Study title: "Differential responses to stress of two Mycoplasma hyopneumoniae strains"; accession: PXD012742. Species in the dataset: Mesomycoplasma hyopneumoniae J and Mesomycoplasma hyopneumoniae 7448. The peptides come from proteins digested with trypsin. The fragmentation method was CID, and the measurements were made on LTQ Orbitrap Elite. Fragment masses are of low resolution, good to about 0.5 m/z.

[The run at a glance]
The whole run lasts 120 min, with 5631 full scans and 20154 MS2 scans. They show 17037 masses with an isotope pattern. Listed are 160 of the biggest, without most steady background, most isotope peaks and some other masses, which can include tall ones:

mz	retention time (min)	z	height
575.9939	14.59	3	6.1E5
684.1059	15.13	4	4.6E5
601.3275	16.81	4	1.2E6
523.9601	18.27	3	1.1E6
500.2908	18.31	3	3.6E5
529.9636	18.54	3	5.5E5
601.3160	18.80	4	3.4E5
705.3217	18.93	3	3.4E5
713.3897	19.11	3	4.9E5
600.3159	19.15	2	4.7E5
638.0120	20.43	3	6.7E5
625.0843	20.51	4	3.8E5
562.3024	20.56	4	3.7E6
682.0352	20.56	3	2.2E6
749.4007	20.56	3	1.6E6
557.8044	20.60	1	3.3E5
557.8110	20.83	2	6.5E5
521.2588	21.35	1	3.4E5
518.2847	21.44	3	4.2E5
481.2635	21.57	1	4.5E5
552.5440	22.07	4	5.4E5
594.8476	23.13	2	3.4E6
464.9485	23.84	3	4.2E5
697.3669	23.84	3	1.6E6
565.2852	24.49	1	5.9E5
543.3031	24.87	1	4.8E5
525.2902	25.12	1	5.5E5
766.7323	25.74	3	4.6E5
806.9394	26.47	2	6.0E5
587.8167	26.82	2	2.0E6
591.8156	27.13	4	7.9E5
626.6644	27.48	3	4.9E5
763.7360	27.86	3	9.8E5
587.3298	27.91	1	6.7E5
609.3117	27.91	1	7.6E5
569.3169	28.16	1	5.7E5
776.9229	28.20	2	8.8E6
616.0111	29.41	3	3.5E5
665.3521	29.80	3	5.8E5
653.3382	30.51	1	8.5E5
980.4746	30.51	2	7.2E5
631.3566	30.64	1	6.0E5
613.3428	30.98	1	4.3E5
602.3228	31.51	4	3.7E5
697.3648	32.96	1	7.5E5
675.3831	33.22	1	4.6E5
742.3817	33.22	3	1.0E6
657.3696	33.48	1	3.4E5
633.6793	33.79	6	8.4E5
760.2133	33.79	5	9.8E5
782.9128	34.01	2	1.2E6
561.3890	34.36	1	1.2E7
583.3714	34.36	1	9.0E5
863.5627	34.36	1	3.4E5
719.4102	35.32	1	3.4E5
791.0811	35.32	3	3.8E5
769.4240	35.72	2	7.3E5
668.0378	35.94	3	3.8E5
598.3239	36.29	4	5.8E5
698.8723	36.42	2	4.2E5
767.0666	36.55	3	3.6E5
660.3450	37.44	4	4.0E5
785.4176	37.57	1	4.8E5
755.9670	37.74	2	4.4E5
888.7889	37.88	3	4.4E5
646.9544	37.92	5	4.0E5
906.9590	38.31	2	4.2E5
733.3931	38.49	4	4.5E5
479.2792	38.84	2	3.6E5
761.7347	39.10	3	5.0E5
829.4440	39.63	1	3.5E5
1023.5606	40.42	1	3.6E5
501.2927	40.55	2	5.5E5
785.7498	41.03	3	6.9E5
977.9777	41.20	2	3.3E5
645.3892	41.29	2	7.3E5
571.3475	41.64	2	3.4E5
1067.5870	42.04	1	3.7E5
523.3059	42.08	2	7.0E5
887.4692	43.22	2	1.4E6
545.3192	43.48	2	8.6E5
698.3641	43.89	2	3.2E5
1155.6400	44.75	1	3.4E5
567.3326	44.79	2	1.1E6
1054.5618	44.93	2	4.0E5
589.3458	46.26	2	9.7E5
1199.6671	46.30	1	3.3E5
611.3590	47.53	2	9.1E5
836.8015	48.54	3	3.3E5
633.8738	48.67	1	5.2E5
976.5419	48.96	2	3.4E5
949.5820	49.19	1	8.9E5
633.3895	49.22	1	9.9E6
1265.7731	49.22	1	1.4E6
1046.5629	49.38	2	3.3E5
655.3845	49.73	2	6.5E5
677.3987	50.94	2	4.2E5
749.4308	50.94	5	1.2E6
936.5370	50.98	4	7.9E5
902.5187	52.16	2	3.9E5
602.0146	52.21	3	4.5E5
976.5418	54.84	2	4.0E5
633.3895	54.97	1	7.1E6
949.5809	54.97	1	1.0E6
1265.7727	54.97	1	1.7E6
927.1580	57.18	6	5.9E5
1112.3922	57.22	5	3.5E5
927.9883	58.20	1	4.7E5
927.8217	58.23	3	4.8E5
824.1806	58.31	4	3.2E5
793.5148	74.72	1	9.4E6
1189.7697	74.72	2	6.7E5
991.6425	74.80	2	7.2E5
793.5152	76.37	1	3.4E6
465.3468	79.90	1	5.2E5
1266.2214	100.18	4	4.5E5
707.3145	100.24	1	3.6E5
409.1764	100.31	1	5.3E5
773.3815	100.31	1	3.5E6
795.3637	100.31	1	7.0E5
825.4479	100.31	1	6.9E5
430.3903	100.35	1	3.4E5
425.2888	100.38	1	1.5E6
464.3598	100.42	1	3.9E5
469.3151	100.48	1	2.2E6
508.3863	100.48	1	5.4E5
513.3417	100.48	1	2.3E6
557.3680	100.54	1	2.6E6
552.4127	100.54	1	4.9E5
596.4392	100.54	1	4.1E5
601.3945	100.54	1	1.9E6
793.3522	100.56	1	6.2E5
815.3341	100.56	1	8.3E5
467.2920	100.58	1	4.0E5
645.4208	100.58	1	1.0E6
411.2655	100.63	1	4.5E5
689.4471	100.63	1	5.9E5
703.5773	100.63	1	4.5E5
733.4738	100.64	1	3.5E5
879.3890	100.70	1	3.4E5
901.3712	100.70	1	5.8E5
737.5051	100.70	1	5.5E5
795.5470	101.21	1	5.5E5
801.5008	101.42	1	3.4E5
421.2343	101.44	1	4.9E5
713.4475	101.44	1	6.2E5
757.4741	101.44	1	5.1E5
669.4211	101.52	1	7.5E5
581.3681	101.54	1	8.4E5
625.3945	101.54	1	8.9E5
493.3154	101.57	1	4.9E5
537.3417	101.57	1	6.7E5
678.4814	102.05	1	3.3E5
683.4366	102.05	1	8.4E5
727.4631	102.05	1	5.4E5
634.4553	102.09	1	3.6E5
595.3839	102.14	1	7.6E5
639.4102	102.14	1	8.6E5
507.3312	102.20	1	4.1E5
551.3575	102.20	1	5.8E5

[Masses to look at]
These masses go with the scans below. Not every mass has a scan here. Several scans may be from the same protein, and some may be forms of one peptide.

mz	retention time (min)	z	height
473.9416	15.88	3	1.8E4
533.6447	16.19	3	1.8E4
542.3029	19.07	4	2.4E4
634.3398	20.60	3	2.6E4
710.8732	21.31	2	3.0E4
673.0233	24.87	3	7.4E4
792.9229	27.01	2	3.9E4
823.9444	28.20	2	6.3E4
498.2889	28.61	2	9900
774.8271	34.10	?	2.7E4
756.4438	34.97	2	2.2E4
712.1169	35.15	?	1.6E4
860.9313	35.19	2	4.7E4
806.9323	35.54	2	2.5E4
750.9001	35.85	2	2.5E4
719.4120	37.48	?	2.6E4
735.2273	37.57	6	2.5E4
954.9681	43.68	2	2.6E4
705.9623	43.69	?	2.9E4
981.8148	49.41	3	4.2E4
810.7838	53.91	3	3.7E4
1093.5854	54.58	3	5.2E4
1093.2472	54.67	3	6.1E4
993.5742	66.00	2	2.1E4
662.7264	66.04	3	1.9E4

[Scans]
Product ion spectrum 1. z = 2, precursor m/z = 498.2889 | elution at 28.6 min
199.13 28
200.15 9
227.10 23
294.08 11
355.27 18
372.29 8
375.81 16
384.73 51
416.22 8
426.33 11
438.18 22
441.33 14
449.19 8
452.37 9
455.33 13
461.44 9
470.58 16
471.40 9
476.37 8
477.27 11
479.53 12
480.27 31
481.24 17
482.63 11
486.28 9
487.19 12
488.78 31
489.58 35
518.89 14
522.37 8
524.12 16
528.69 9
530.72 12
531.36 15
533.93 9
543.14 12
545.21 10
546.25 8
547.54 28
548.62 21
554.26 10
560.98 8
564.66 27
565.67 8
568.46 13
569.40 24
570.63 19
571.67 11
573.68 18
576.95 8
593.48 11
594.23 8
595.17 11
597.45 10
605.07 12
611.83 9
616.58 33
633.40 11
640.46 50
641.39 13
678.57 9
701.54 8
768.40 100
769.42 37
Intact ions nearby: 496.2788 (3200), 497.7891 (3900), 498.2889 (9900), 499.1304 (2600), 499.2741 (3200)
Match: ILQAFQFK as its M+1 isotope (prob. 99%)
Protein: Lipoprotein (MHP7448_0378, Q4A7Z0)
Fragment ions:
m/z 199.13: a2
m/z 227.10: b2
m/z 294.08: y2
m/z 355.27: b3
m/z 384.73: y6²⁺
m/z 426.33: b4
m/z 488.78: prec-H2O²⁺
m/z 569.40: y4
m/z 640.46: y5
m/z 641.39: y5 iso1
m/z 701.54: b6
m/z 768.40: y6
m/z 769.42: y6 iso1

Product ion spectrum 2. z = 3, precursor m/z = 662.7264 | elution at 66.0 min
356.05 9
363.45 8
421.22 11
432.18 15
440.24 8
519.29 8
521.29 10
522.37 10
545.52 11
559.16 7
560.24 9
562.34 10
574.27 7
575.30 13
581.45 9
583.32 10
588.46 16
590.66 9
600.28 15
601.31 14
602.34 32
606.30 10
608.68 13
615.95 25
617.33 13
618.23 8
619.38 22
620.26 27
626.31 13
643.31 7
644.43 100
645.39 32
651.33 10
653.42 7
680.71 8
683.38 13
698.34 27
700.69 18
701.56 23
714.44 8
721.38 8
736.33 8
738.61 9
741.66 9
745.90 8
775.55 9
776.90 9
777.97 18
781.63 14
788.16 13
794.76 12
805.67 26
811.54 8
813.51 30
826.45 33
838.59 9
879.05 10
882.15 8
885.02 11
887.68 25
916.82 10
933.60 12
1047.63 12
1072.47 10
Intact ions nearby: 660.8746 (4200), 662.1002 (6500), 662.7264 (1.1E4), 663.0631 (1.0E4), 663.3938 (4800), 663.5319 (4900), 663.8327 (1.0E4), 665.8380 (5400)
Match: IVSVGELLQNQFLIALTK (prob. 99%)
Protein: DNA-directed RNA polymerase subunit beta (rpoB, Q4A7A9)
Fragment ions:
m/z 432.18: y4
m/z 545.52: y5
m/z 588.46: y10²⁺
m/z 644.43: y11²⁺
m/z 698.34: b7
m/z 701.56: y12²⁺
m/z 721.38: b13²⁺
m/z 777.97: b14²⁺
m/z 794.76: y14²⁺
m/z 811.54: b8
m/z 813.51: b15²⁺
m/z 887.68: y16²⁺
m/z 933.60: y8
m/z 1047.63: y9

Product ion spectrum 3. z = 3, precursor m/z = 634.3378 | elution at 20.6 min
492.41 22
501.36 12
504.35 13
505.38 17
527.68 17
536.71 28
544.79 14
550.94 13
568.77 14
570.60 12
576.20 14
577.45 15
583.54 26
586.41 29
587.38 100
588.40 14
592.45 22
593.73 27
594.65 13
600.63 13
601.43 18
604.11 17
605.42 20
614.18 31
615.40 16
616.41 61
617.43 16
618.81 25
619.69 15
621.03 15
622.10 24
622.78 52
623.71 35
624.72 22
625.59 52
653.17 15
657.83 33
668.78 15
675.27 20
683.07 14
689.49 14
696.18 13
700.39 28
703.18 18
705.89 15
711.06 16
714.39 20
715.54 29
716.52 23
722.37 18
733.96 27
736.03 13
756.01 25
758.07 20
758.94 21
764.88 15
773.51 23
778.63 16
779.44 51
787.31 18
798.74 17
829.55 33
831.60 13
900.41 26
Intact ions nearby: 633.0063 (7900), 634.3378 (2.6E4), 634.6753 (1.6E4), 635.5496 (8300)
Match: STKAGNDILTAEIPNASAK (prob. 99%)
Protein: DNA-directed RNA polymerase subunit beta (rpoB, Q4A7A9)
Fragment ions:
m/z 501.36: y10²⁺ or b10²⁺
m/z 587.38: y6
m/z 588.40: y6 iso1
m/z 601.43: b12²⁺
m/z 614.18: y12²⁺
m/z 657.83: b13²⁺
m/z 700.39: y7
m/z 787.31: b8
m/z 829.55: y8
m/z 900.41: y9 or b9

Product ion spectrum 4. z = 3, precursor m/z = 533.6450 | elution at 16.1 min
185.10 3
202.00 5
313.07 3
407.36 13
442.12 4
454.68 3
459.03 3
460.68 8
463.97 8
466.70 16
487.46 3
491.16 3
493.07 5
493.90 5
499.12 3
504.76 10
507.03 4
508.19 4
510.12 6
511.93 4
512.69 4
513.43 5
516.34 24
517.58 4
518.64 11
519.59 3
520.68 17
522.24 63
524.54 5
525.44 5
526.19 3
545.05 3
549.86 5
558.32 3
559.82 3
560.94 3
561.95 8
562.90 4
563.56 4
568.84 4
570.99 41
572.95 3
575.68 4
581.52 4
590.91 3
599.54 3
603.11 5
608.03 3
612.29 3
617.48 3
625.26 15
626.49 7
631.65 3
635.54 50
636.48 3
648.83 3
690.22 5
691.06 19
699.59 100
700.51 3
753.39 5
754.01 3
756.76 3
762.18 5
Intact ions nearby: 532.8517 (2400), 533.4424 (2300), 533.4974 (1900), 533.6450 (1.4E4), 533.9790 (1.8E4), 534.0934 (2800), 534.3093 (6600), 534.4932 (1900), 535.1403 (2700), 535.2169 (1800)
Match: SNQETLILQKPTVK (prob. 99%)
Protein: DNA-directed RNA polymerase subunit beta (rpoB, Q4A7A9)
Fragment ions:
m/z 202.00: b2
m/z 407.36: y7²⁺
m/z 463.97: y8²⁺
m/z 466.70: y12³⁺
m/z 504.76: y13³⁺
m/z 520.68: y9²⁺
m/z 561.95: y10-H2O²⁺
m/z 570.99: y10²⁺
m/z 635.54: y11²⁺
m/z 699.59: y12²⁺

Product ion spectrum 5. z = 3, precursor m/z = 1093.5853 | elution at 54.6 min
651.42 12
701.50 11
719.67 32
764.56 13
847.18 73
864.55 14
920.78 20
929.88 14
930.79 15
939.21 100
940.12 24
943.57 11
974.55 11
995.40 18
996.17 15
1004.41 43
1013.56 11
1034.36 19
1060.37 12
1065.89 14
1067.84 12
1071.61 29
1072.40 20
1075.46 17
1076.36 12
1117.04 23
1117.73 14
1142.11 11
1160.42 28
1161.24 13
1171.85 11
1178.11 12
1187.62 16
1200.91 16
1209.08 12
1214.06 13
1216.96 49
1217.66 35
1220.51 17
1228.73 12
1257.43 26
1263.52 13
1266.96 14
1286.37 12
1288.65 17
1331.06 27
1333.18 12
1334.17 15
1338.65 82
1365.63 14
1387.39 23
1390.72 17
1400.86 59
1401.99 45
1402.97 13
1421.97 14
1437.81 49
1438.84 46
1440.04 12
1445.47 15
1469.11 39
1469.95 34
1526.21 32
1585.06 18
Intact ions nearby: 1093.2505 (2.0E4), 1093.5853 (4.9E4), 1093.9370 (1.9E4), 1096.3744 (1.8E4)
Match: NLLYNNIISGGKIPSPGTPESFN(+0.98)VLAYELR as its M+1 isotope (prob. 75%)
Protein: DNA-directed RNA polymerase subunit beta (rpoB, Q4A7A9), if the peptide is right
Fragment ions:
m/z 651.42: y5
m/z 764.56: y6
m/z 847.18: y15²⁺
m/z 920.78: b18²⁺
m/z 939.21: y17²⁺
m/z 1060.37: y19²⁺
m/z 1117.04: y21²⁺
m/z 1216.96: y23²⁺
m/z 1331.06: y25²⁺
m/z 1400.86: b13
m/z 1401.99: b13 iso1
m/z 1469.11: y27²⁺
m/z 1526.21: y28²⁺
m/z 1585.06: b15

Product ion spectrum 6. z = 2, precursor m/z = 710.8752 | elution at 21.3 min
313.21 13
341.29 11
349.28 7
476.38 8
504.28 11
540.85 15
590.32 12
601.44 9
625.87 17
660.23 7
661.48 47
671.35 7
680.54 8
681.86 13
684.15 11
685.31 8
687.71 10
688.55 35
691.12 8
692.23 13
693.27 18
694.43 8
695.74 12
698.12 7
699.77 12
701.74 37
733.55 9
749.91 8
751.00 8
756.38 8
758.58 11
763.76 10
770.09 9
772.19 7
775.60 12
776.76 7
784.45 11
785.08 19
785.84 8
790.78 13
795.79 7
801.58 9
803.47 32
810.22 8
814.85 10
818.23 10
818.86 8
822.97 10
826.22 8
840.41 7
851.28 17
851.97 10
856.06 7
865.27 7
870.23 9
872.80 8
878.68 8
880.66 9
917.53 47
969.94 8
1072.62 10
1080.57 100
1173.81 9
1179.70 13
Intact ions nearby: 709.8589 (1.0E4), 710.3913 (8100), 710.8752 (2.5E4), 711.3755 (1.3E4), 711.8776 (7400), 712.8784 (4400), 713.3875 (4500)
Match: GIAVYNDPELTTK (prob. 99%)
Protein: P102-like protein (MHP7448_0271, Q4A894)
Fragment ions:
m/z 313.21: a4
m/z 341.29: b4
m/z 349.28: y3
m/z 476.38: a5
m/z 504.28: b5
m/z 540.85: y9²⁺
m/z 601.44: b6-NH3
m/z 625.87: y11²⁺
m/z 671.35: y6-NH3
m/z 688.55: y6
m/z 701.74: prec-H2O²⁺
m/z 733.55: b7
m/z 803.47: y7
m/z 917.53: y8
m/z 1072.62: b10
m/z 1080.57: y9
m/z 1179.70: y10

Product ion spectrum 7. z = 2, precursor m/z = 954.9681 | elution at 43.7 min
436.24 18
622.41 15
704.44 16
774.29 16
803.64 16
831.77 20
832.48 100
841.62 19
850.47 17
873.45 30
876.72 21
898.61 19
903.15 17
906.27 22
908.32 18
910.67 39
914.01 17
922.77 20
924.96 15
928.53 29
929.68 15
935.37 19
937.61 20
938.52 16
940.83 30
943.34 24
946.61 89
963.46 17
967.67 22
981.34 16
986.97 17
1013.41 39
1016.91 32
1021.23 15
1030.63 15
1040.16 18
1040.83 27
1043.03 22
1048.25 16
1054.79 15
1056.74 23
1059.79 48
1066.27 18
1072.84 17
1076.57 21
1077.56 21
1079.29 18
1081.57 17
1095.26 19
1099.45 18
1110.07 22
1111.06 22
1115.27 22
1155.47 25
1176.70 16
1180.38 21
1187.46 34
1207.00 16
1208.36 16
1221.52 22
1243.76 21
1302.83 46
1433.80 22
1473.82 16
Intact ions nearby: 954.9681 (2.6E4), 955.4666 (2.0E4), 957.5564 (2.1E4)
Match: LSQFMDQINPLGEMASK (prob. 99%)
Protein: DNA-directed RNA polymerase subunit beta (rpoB, Q4A7A9)
Fragment ions:
m/z 436.24: y4
m/z 622.41: y6
m/z 704.44: b6-H2O
m/z 832.48: y8
m/z 850.47: b7
m/z 898.61: y16²⁺
m/z 928.53: y9-H2O
m/z 929.68: y9-H2O iso1
m/z 946.61: y9
m/z 963.46: b8
m/z 1059.79: y10
m/z 1187.46: y11
m/z 1302.83: y12
m/z 1433.80: y13
m/z 1473.82: b13

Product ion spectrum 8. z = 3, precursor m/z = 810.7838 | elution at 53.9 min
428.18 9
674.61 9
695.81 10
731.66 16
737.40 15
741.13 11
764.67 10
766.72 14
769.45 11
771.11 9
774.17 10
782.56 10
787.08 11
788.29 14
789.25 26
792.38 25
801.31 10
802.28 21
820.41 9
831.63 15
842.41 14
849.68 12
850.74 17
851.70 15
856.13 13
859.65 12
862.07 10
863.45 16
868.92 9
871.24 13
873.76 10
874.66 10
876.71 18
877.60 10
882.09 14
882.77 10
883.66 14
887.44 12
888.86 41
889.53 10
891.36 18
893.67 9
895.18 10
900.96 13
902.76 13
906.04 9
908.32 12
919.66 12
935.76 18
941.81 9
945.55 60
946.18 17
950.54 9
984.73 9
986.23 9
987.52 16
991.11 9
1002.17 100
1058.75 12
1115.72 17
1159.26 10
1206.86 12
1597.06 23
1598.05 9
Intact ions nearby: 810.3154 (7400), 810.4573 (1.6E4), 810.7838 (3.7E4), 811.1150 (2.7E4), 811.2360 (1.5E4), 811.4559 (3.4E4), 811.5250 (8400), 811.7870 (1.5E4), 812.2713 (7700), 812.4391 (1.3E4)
Match: ISNIILDSLIESTRFENPQIK (prob. 99%)
Protein: Lipoprotein (MHP7448_0378, Q4A7Z0)
Fragment ions:
m/z 428.18: b4
m/z 731.66: y12²⁺
m/z 769.45: b7
m/z 788.29: y13²⁺
m/z 831.63: y14²⁺
m/z 888.86: y15²⁺
m/z 945.55: y16²⁺
m/z 1002.17: y17²⁺
m/z 1058.75: y18²⁺
m/z 1115.72: y19²⁺
m/z 1159.26: y20²⁺

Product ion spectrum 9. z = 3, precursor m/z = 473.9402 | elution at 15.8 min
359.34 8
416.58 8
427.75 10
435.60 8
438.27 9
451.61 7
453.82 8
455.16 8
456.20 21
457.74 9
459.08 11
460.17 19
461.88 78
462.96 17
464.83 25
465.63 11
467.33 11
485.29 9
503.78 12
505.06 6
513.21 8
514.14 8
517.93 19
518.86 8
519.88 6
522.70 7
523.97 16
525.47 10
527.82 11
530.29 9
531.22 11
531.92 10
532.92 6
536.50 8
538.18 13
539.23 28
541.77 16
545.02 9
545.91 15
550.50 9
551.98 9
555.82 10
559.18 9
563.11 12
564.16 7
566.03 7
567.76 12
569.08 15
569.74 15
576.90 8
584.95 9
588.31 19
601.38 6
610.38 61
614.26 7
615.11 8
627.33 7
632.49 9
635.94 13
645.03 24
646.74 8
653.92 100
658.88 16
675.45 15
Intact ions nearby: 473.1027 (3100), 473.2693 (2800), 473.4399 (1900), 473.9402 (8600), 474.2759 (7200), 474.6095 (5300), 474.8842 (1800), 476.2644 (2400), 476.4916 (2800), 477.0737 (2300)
Match: ISTKSDLSQLTVK (prob. 98%)
Protein: DNA-directed RNA polymerase subunit beta (rpoB, Q4A7A9)
Fragment ions:
m/z 460.17: y4
m/z 588.31: y5
m/z 610.38: y11²⁺
m/z 614.26: b6-H2O
m/z 653.92: y12²⁺
m/z 675.45: y6

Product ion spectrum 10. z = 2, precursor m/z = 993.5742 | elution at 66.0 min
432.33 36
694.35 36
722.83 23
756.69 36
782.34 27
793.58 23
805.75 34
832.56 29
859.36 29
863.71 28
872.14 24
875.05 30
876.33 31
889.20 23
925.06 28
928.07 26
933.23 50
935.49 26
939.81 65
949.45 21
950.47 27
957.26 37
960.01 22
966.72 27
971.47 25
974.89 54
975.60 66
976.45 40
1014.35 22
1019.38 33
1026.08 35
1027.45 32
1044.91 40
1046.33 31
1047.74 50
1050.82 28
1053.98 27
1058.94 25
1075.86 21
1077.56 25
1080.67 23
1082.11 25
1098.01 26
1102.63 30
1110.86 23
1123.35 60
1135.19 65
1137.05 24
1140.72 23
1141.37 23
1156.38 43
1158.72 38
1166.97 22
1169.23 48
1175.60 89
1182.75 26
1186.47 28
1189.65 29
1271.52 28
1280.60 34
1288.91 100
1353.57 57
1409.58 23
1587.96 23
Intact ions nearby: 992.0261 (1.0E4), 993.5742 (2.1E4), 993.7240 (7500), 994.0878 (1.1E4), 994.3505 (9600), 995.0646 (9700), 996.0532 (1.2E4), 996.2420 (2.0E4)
Match: IVSVGELLQNQFLIALTK (prob. 90%)
Protein: DNA-directed RNA polymerase subunit beta (rpoB, Q4A7A9)
Fragment ions:
m/z 432.33: y4
m/z 793.58: b8-H2O
m/z 805.75: y7
m/z 939.81: b9
m/z 1047.74: y9
m/z 1175.60: y10
m/z 1288.91: y11
m/z 1587.96: y14

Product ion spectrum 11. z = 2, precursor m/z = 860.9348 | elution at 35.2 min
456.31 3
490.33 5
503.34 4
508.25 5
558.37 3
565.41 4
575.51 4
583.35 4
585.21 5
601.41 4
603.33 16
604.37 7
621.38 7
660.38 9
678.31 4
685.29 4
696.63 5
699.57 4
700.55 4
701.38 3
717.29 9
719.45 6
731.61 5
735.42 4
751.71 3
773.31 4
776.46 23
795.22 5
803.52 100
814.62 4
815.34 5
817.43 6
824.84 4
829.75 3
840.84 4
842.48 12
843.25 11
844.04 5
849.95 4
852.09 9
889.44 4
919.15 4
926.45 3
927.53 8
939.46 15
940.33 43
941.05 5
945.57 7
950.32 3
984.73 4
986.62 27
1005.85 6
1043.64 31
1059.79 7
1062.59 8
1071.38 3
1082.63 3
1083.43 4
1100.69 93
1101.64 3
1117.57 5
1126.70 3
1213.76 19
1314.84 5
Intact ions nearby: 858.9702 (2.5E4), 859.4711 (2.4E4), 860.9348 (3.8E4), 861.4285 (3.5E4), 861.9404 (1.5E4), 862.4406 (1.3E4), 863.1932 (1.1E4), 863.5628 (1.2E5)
Match: SGDFTIGGPIGDTGLTGR (prob. 99%)
Protein: Methionine adenosyltransferase (metK, Q4A7S1)
Fragment ions:
m/z 490.33: b5-H2O
m/z 503.34: y5
m/z 508.25: b5
m/z 603.33: b6-H2O
m/z 621.38: b6
m/z 660.38: b7-H2O
m/z 678.31: b7
m/z 717.29: b8-H2O
m/z 719.45: y7
m/z 735.42: b8
m/z 776.46: y8
m/z 852.09: prec-H2O²⁺
m/z 927.53: b10-H2O
m/z 945.57: b10
m/z 986.62: y10
m/z 1043.64: y11
m/z 1082.63: y12-H2O
m/z 1100.69: y12
m/z 1101.64: y12 iso1
m/z 1117.57: b12
m/z 1213.76: y13
m/z 1314.84: y14

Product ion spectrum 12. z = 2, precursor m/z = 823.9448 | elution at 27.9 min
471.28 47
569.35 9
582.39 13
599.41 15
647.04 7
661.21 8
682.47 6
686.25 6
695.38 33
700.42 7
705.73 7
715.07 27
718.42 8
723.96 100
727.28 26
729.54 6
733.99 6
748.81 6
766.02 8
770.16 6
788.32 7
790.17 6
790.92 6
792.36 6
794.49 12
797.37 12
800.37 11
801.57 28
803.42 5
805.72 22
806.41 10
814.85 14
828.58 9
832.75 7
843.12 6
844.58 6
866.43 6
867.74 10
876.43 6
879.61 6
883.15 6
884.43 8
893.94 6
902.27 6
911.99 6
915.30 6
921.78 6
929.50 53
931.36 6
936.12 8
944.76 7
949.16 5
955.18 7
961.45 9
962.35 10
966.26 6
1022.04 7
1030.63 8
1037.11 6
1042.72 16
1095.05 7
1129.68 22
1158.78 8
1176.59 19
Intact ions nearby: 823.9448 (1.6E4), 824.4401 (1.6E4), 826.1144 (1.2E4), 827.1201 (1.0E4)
Match: SIGPYSLTTQQPLGGK (prob. 99%)
Protein: DNA-directed RNA polymerase subunit beta (rpoB, Q4A7A9)
Fragment ions:
m/z 471.28: y5
m/z 582.39: y6-NH3
m/z 599.41: y6
m/z 695.38: y13²⁺
m/z 700.42: b7-H2O
m/z 715.07: y14-H2O²⁺
m/z 718.42: b7
m/z 723.96: y14²⁺
m/z 814.85: prec-H2O²⁺
m/z 828.58: y8
m/z 929.50: y9
m/z 1030.63: b10-H2O
m/z 1042.72: y10
m/z 1129.68: y11
m/z 1176.59: b11

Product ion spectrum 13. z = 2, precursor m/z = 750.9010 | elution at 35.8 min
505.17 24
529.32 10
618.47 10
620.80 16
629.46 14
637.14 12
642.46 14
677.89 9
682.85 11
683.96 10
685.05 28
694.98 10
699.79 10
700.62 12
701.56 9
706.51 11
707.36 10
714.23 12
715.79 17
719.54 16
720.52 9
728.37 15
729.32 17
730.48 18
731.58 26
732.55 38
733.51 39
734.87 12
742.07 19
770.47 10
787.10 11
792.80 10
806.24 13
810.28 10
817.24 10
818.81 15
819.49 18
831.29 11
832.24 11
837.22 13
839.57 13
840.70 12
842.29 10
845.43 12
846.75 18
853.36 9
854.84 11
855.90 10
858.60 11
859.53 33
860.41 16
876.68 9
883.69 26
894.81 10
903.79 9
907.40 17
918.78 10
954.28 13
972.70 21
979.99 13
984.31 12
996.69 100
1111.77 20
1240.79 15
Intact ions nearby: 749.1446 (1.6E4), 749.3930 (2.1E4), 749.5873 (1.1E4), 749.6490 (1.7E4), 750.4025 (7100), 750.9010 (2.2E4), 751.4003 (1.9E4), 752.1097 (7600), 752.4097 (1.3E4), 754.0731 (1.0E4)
Match: TGQEILKLIDEQN (prob. 99%)
Protein: Lipoprotein (MHP7448_0378, Q4A7Z0)
Fragment ions:
m/z 505.17: y4
m/z 529.32: b5
m/z 618.47: y5
m/z 642.46: b6
m/z 700.62: y12²⁺
m/z 731.58: y6
m/z 742.07: prec-H2O²⁺
m/z 770.47: b7
m/z 859.53: y7
m/z 860.41: y7 iso1
m/z 883.69: b8
m/z 972.70: y8
m/z 996.69: b9
m/z 1111.77: b10
m/z 1240.79: b11

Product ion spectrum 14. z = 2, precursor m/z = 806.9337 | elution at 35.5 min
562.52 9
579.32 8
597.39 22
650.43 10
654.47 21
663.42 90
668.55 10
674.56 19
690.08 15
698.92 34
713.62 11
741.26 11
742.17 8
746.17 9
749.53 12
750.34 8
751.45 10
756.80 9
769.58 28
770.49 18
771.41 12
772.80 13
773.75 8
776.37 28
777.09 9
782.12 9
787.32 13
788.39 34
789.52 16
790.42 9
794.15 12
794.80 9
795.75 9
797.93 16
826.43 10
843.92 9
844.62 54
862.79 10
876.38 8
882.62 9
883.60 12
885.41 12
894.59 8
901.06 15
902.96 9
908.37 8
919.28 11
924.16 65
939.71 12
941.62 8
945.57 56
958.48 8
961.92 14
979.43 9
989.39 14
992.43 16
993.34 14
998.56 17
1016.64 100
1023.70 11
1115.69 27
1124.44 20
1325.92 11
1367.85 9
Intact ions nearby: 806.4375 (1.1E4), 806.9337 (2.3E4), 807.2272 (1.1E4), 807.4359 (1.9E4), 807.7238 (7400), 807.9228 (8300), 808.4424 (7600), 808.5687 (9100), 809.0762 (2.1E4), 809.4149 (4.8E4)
Match: SEAPLVATGIEEAVAR (prob. 99%)
Protein: DNA-directed RNA polymerase subunit beta (rpoB, Q4A7A9)
Fragment ions:
m/z 579.32: b6-H2O
m/z 597.39: b6
m/z 650.43: b7-H2O
m/z 663.42: y13²⁺
m/z 668.55: b7
m/z 674.56: y6
m/z 698.92: y14²⁺
m/z 751.45: b8-H2O
m/z 769.58: b8
m/z 797.93: prec-H2O²⁺
m/z 826.43: b9
m/z 844.62: y8
m/z 939.71: b10
m/z 945.57: y9
m/z 1016.64: y10
m/z 1115.69: y11
m/z 1325.92: y13
m/z 1367.85: b14

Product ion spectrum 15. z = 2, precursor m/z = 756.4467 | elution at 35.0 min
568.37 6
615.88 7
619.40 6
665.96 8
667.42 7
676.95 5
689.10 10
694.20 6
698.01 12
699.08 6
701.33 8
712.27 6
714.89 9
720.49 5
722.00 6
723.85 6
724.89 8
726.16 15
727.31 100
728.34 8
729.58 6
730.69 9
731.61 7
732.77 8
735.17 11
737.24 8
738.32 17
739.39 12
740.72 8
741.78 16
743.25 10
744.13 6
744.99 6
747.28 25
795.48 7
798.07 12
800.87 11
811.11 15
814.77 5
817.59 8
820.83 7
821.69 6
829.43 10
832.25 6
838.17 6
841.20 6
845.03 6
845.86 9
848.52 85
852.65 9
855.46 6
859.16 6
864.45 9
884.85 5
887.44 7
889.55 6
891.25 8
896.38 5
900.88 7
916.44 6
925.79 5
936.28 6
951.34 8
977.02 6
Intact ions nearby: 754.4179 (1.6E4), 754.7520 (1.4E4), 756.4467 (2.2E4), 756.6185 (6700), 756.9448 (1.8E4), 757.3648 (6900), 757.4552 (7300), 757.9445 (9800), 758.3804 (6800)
Match: unknown

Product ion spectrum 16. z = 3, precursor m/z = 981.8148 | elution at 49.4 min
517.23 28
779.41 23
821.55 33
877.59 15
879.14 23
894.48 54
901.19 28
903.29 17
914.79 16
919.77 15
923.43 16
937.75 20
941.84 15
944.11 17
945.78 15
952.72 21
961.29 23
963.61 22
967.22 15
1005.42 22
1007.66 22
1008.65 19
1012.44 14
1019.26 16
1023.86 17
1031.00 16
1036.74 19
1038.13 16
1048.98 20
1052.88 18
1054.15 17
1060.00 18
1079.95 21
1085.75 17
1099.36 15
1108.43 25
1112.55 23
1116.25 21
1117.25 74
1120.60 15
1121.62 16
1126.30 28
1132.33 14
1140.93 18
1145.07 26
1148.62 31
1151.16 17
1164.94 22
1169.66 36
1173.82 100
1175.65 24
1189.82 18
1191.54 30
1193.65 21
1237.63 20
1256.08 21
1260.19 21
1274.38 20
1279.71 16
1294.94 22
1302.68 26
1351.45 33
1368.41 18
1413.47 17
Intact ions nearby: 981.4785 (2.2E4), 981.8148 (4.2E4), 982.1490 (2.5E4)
Match: IELNKLEEFADFDEENIDFDKLTR (prob. 99%)
Protein: DNA-directed RNA polymerase subunit beta (rpoB, Q4A7A9)
Fragment ions:
m/z 517.23: y4
m/z 779.41: y6
m/z 821.55: y13²⁺
m/z 879.14: y14²⁺
m/z 894.48: y7
m/z 1007.66: y8
m/z 1117.25: y18²⁺
m/z 1121.62: y9
m/z 1169.66: b10-H2O
m/z 1173.82: y19²⁺
m/z 1237.63: y20²⁺
m/z 1294.94: y21²⁺
m/z 1302.68: b11
m/z 1351.45: y22²⁺

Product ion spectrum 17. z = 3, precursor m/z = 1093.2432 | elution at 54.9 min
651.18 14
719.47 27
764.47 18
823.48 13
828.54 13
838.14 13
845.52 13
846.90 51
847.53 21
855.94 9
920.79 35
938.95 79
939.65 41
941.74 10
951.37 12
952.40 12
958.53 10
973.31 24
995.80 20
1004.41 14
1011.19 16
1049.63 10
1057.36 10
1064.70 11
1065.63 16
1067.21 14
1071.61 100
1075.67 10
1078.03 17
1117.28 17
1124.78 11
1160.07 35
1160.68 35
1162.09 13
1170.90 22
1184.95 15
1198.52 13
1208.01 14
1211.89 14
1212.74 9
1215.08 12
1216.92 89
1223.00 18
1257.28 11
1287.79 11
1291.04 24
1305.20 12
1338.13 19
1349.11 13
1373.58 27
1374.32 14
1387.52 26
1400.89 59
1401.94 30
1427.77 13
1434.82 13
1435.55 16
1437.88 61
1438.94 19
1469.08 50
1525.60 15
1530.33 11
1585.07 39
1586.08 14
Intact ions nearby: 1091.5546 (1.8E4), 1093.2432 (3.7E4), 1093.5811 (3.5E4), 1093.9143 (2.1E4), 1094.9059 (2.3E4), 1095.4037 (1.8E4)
Match: NLLYNNIISGGKIPSPGTPESFNVLAYELR as its M+1 isotope (prob. 65%); NLLYNNIISGGKIPSPGTPESFN(+0.98)VLAYELR (prob. 25%)
The 1 Da shift has two readings: isotope or deamidation.
Protein: DNA-directed RNA polymerase subunit beta (rpoB, Q4A7A9)
Fragment ions for the first candidate:
m/z 764.47: y6
m/z 828.54: b7-NH3
m/z 845.52: b7
m/z 846.90: y15²⁺
m/z 920.79: b18²⁺
m/z 938.95: y17²⁺
m/z 958.53: b8
m/z 995.80: y18²⁺
m/z 1124.78: y9
m/z 1160.07: y22²⁺
m/z 1208.01: b23²⁺ or y23-H2O²⁺
m/z 1211.89: y10
m/z 1212.74: y10 iso1
m/z 1216.92: y23²⁺
m/z 1257.28: b24²⁺
m/z 1287.79: b12
m/z 1387.52: y26²⁺
m/z 1400.89: b13
m/z 1401.94: b13 iso1
m/z 1437.88: y12
m/z 1438.94: y12 iso1
m/z 1469.08: y27²⁺
m/z 1525.60: y28²⁺
m/z 1585.07: b15
m/z 1586.08: b15 iso1

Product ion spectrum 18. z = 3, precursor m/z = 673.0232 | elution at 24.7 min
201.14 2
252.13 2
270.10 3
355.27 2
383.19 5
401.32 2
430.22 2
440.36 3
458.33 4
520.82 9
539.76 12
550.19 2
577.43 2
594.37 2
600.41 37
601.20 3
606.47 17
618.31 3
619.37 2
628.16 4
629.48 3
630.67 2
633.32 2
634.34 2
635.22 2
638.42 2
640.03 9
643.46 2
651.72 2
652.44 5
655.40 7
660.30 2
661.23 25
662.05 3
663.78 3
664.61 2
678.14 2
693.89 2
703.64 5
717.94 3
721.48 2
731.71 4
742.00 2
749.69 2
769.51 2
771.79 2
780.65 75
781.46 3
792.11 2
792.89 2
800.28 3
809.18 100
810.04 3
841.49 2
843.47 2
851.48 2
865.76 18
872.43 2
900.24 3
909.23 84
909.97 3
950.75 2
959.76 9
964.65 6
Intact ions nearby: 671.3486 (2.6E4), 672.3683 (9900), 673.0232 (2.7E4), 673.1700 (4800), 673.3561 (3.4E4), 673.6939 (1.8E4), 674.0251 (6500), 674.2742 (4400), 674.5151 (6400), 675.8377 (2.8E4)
Match: VTSLGPGGLNRDTAQFEVR (prob. 99%)
Protein: DNA-directed RNA polymerase subunit beta (rpoB, Q4A7A9)
Fragment ions:
m/z 270.10: b3-H2O
m/z 458.33: b5
m/z 520.82: y14³⁺
m/z 539.76: y15³⁺
m/z 550.19: y4
m/z 594.37: b7-H2O
m/z 600.41: y17-H2O³⁺
m/z 606.47: y17³⁺
m/z 618.31: y10²⁺
m/z 640.03: y18³⁺
m/z 660.30: y5-H2O
m/z 661.23: y5-NH3 or b14-H2O²⁺
m/z 780.65: y14²⁺
m/z 809.18: y15²⁺
m/z 865.76: y16²⁺
m/z 872.43: b17²⁺
m/z 909.23: y17²⁺
m/z 959.76: y18²⁺

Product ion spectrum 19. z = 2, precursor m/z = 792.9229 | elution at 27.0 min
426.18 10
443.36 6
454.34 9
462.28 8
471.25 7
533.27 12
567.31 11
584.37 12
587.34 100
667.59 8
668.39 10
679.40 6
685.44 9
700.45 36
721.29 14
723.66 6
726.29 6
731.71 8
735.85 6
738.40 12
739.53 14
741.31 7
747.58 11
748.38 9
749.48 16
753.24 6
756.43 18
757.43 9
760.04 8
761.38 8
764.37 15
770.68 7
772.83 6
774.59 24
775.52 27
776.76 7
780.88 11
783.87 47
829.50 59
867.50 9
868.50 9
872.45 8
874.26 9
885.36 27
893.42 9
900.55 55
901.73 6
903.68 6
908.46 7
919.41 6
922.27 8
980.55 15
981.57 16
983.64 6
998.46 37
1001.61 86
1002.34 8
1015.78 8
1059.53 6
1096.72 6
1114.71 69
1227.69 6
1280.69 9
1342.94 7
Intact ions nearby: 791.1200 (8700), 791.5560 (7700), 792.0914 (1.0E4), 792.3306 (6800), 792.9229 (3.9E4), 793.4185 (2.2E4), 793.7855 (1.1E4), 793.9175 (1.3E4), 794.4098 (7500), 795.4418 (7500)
Against scan 3, the neutral mass is about 316.16 Da lighter. The peaks in common include that scan's y6, y7 and y8. Shifted by that mass: scan 3's b8 to 471.25 (b5 here).
Match: AGNDILTAEIPNASAK (prob. 99%)
Protein: DNA-directed RNA polymerase subunit beta (rpoB, Q4A7A9)
Fragment ions:
m/z 443.36: a5
m/z 454.34: b5-NH3
m/z 471.25: b5
m/z 567.31: b6-NH3
m/z 584.37: b6
m/z 587.34: y6
m/z 668.39: b7-NH3
m/z 685.44: b7
m/z 700.45: y7
m/z 738.40: b8-H2O
m/z 756.43: b8
m/z 757.43: b8 iso1
m/z 783.87: prec-H2O²⁺
m/z 829.50: y8
m/z 867.50: b9-H2O
m/z 885.36: b9
m/z 900.55: y9
m/z 901.73: y9 iso1
m/z 980.55: b10-H2O
m/z 981.57: b10-NH3
m/z 983.64: y10-H2O
m/z 998.46: b10
m/z 1001.61: y10
m/z 1096.72: y11-H2O
m/z 1114.71: y11
m/z 1227.69: y12
m/z 1280.69: b13

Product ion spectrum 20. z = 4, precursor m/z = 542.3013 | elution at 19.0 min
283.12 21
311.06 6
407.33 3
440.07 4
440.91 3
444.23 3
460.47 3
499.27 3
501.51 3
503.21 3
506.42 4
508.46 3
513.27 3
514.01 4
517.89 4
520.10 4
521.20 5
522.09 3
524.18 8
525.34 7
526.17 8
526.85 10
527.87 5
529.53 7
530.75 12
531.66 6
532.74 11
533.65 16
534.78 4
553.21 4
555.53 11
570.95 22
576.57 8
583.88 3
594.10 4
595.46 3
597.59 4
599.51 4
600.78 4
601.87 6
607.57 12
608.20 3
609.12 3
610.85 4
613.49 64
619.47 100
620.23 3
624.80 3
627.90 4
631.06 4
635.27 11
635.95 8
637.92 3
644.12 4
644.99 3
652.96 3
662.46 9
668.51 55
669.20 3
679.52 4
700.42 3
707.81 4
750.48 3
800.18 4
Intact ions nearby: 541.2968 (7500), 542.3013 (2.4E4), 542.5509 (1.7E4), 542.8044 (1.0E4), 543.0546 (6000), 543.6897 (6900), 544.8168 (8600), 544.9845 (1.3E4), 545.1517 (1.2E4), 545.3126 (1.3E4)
Match: YFEKSNQETLILQKPTVK (prob. 90%)
Protein: DNA-directed RNA polymerase subunit beta (rpoB, Q4A7A9)
Fragment ions:
m/z 283.12: a2
m/z 311.06: b2
m/z 444.23: y4
m/z 533.65: y14³⁺
m/z 555.53: b9-H2O²⁺ or y5-NH3
m/z 570.95: y10²⁺
m/z 576.57: y15³⁺
m/z 607.57: b15³⁺
m/z 613.49: y16-H2O³⁺
m/z 619.47: y16³⁺
m/z 635.27: y11²⁺ or b16-H2O³⁺
m/z 668.51: y17³⁺ or b11-H2O²⁺
m/z 700.42: y6

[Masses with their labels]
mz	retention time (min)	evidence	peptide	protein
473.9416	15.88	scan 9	ISTKSDLSQLTVK	rpoB
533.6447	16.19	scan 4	SNQETLILQKPTVK	rpoB
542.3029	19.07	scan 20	YFEKSNQETLILQKPTVK	rpoB
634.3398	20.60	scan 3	STKAGNDILTAEIPNASAK	rpoB
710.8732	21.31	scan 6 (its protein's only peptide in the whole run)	GIAVYNDPELTTK	P102-like protein (Q4A894) (rests on one peptide)
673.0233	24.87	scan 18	VTSLGPGGLNRDTAQFEVR	rpoB
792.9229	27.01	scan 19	AGNDILTAEIPNASAK	rpoB
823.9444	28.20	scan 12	SIGPYSLTTQQPLGGK	rpoB
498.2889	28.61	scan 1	ILQAFQFK as its M+1 isotope	Lipoprotein (Q4A7Z0)
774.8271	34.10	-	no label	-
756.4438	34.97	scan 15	no label	-
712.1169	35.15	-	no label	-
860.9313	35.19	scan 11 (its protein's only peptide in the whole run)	SGDFTIGGPIGDTGLTGR	metK (rests on one peptide)
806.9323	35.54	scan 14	SEAPLVATGIEEAVAR	rpoB
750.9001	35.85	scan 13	TGQEILKLIDEQN	Lipoprotein (Q4A7Z0)
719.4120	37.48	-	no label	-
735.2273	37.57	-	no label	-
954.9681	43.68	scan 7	LSQFMDQINPLGEMASK	rpoB
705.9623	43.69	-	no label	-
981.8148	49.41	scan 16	IELNKLEEFADFDEENIDFDKLTR	rpoB
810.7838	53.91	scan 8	ISNIILDSLIESTRFENPQIK	Lipoprotein (Q4A7Z0)
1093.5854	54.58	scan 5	NLLYNNIISGGKIPSPGTPESFN(+0.98)VLAYELR as its M+1 isotope (uncertain)	rpoB, if the peptide is right
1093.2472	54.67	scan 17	NLLYNNIISGGKIPSPGTPESFNVLAYELR as its M+1 isotope (uncertain)	rpoB
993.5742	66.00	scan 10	IVSVGELLQNQFLIALTK	rpoB
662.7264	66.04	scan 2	IVSVGELLQNQFLIALTK	rpoB

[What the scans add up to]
- Scans 1, 8 and 13: 3 peptides of Lipoprotein (MHP7448_0378, Q4A7Z0). These scans cover residues 339-346 and 571-604 of its 604 residues.
- Scans 2, 3, 4, 7, 9, 10, 12, 14, 16, 17, 18, 19 and 20: 12 peptides of DNA-directed RNA polymerase subunit beta (rpoB, Q4A7A9). These scans cover residues 435-452, 461-473, 494-510, 513-531, 679-694, 731-748, 818-836, 1069-1084, 1124-1153 and 1197-1220 of its 1220 residues. Scan 5 may belong here too.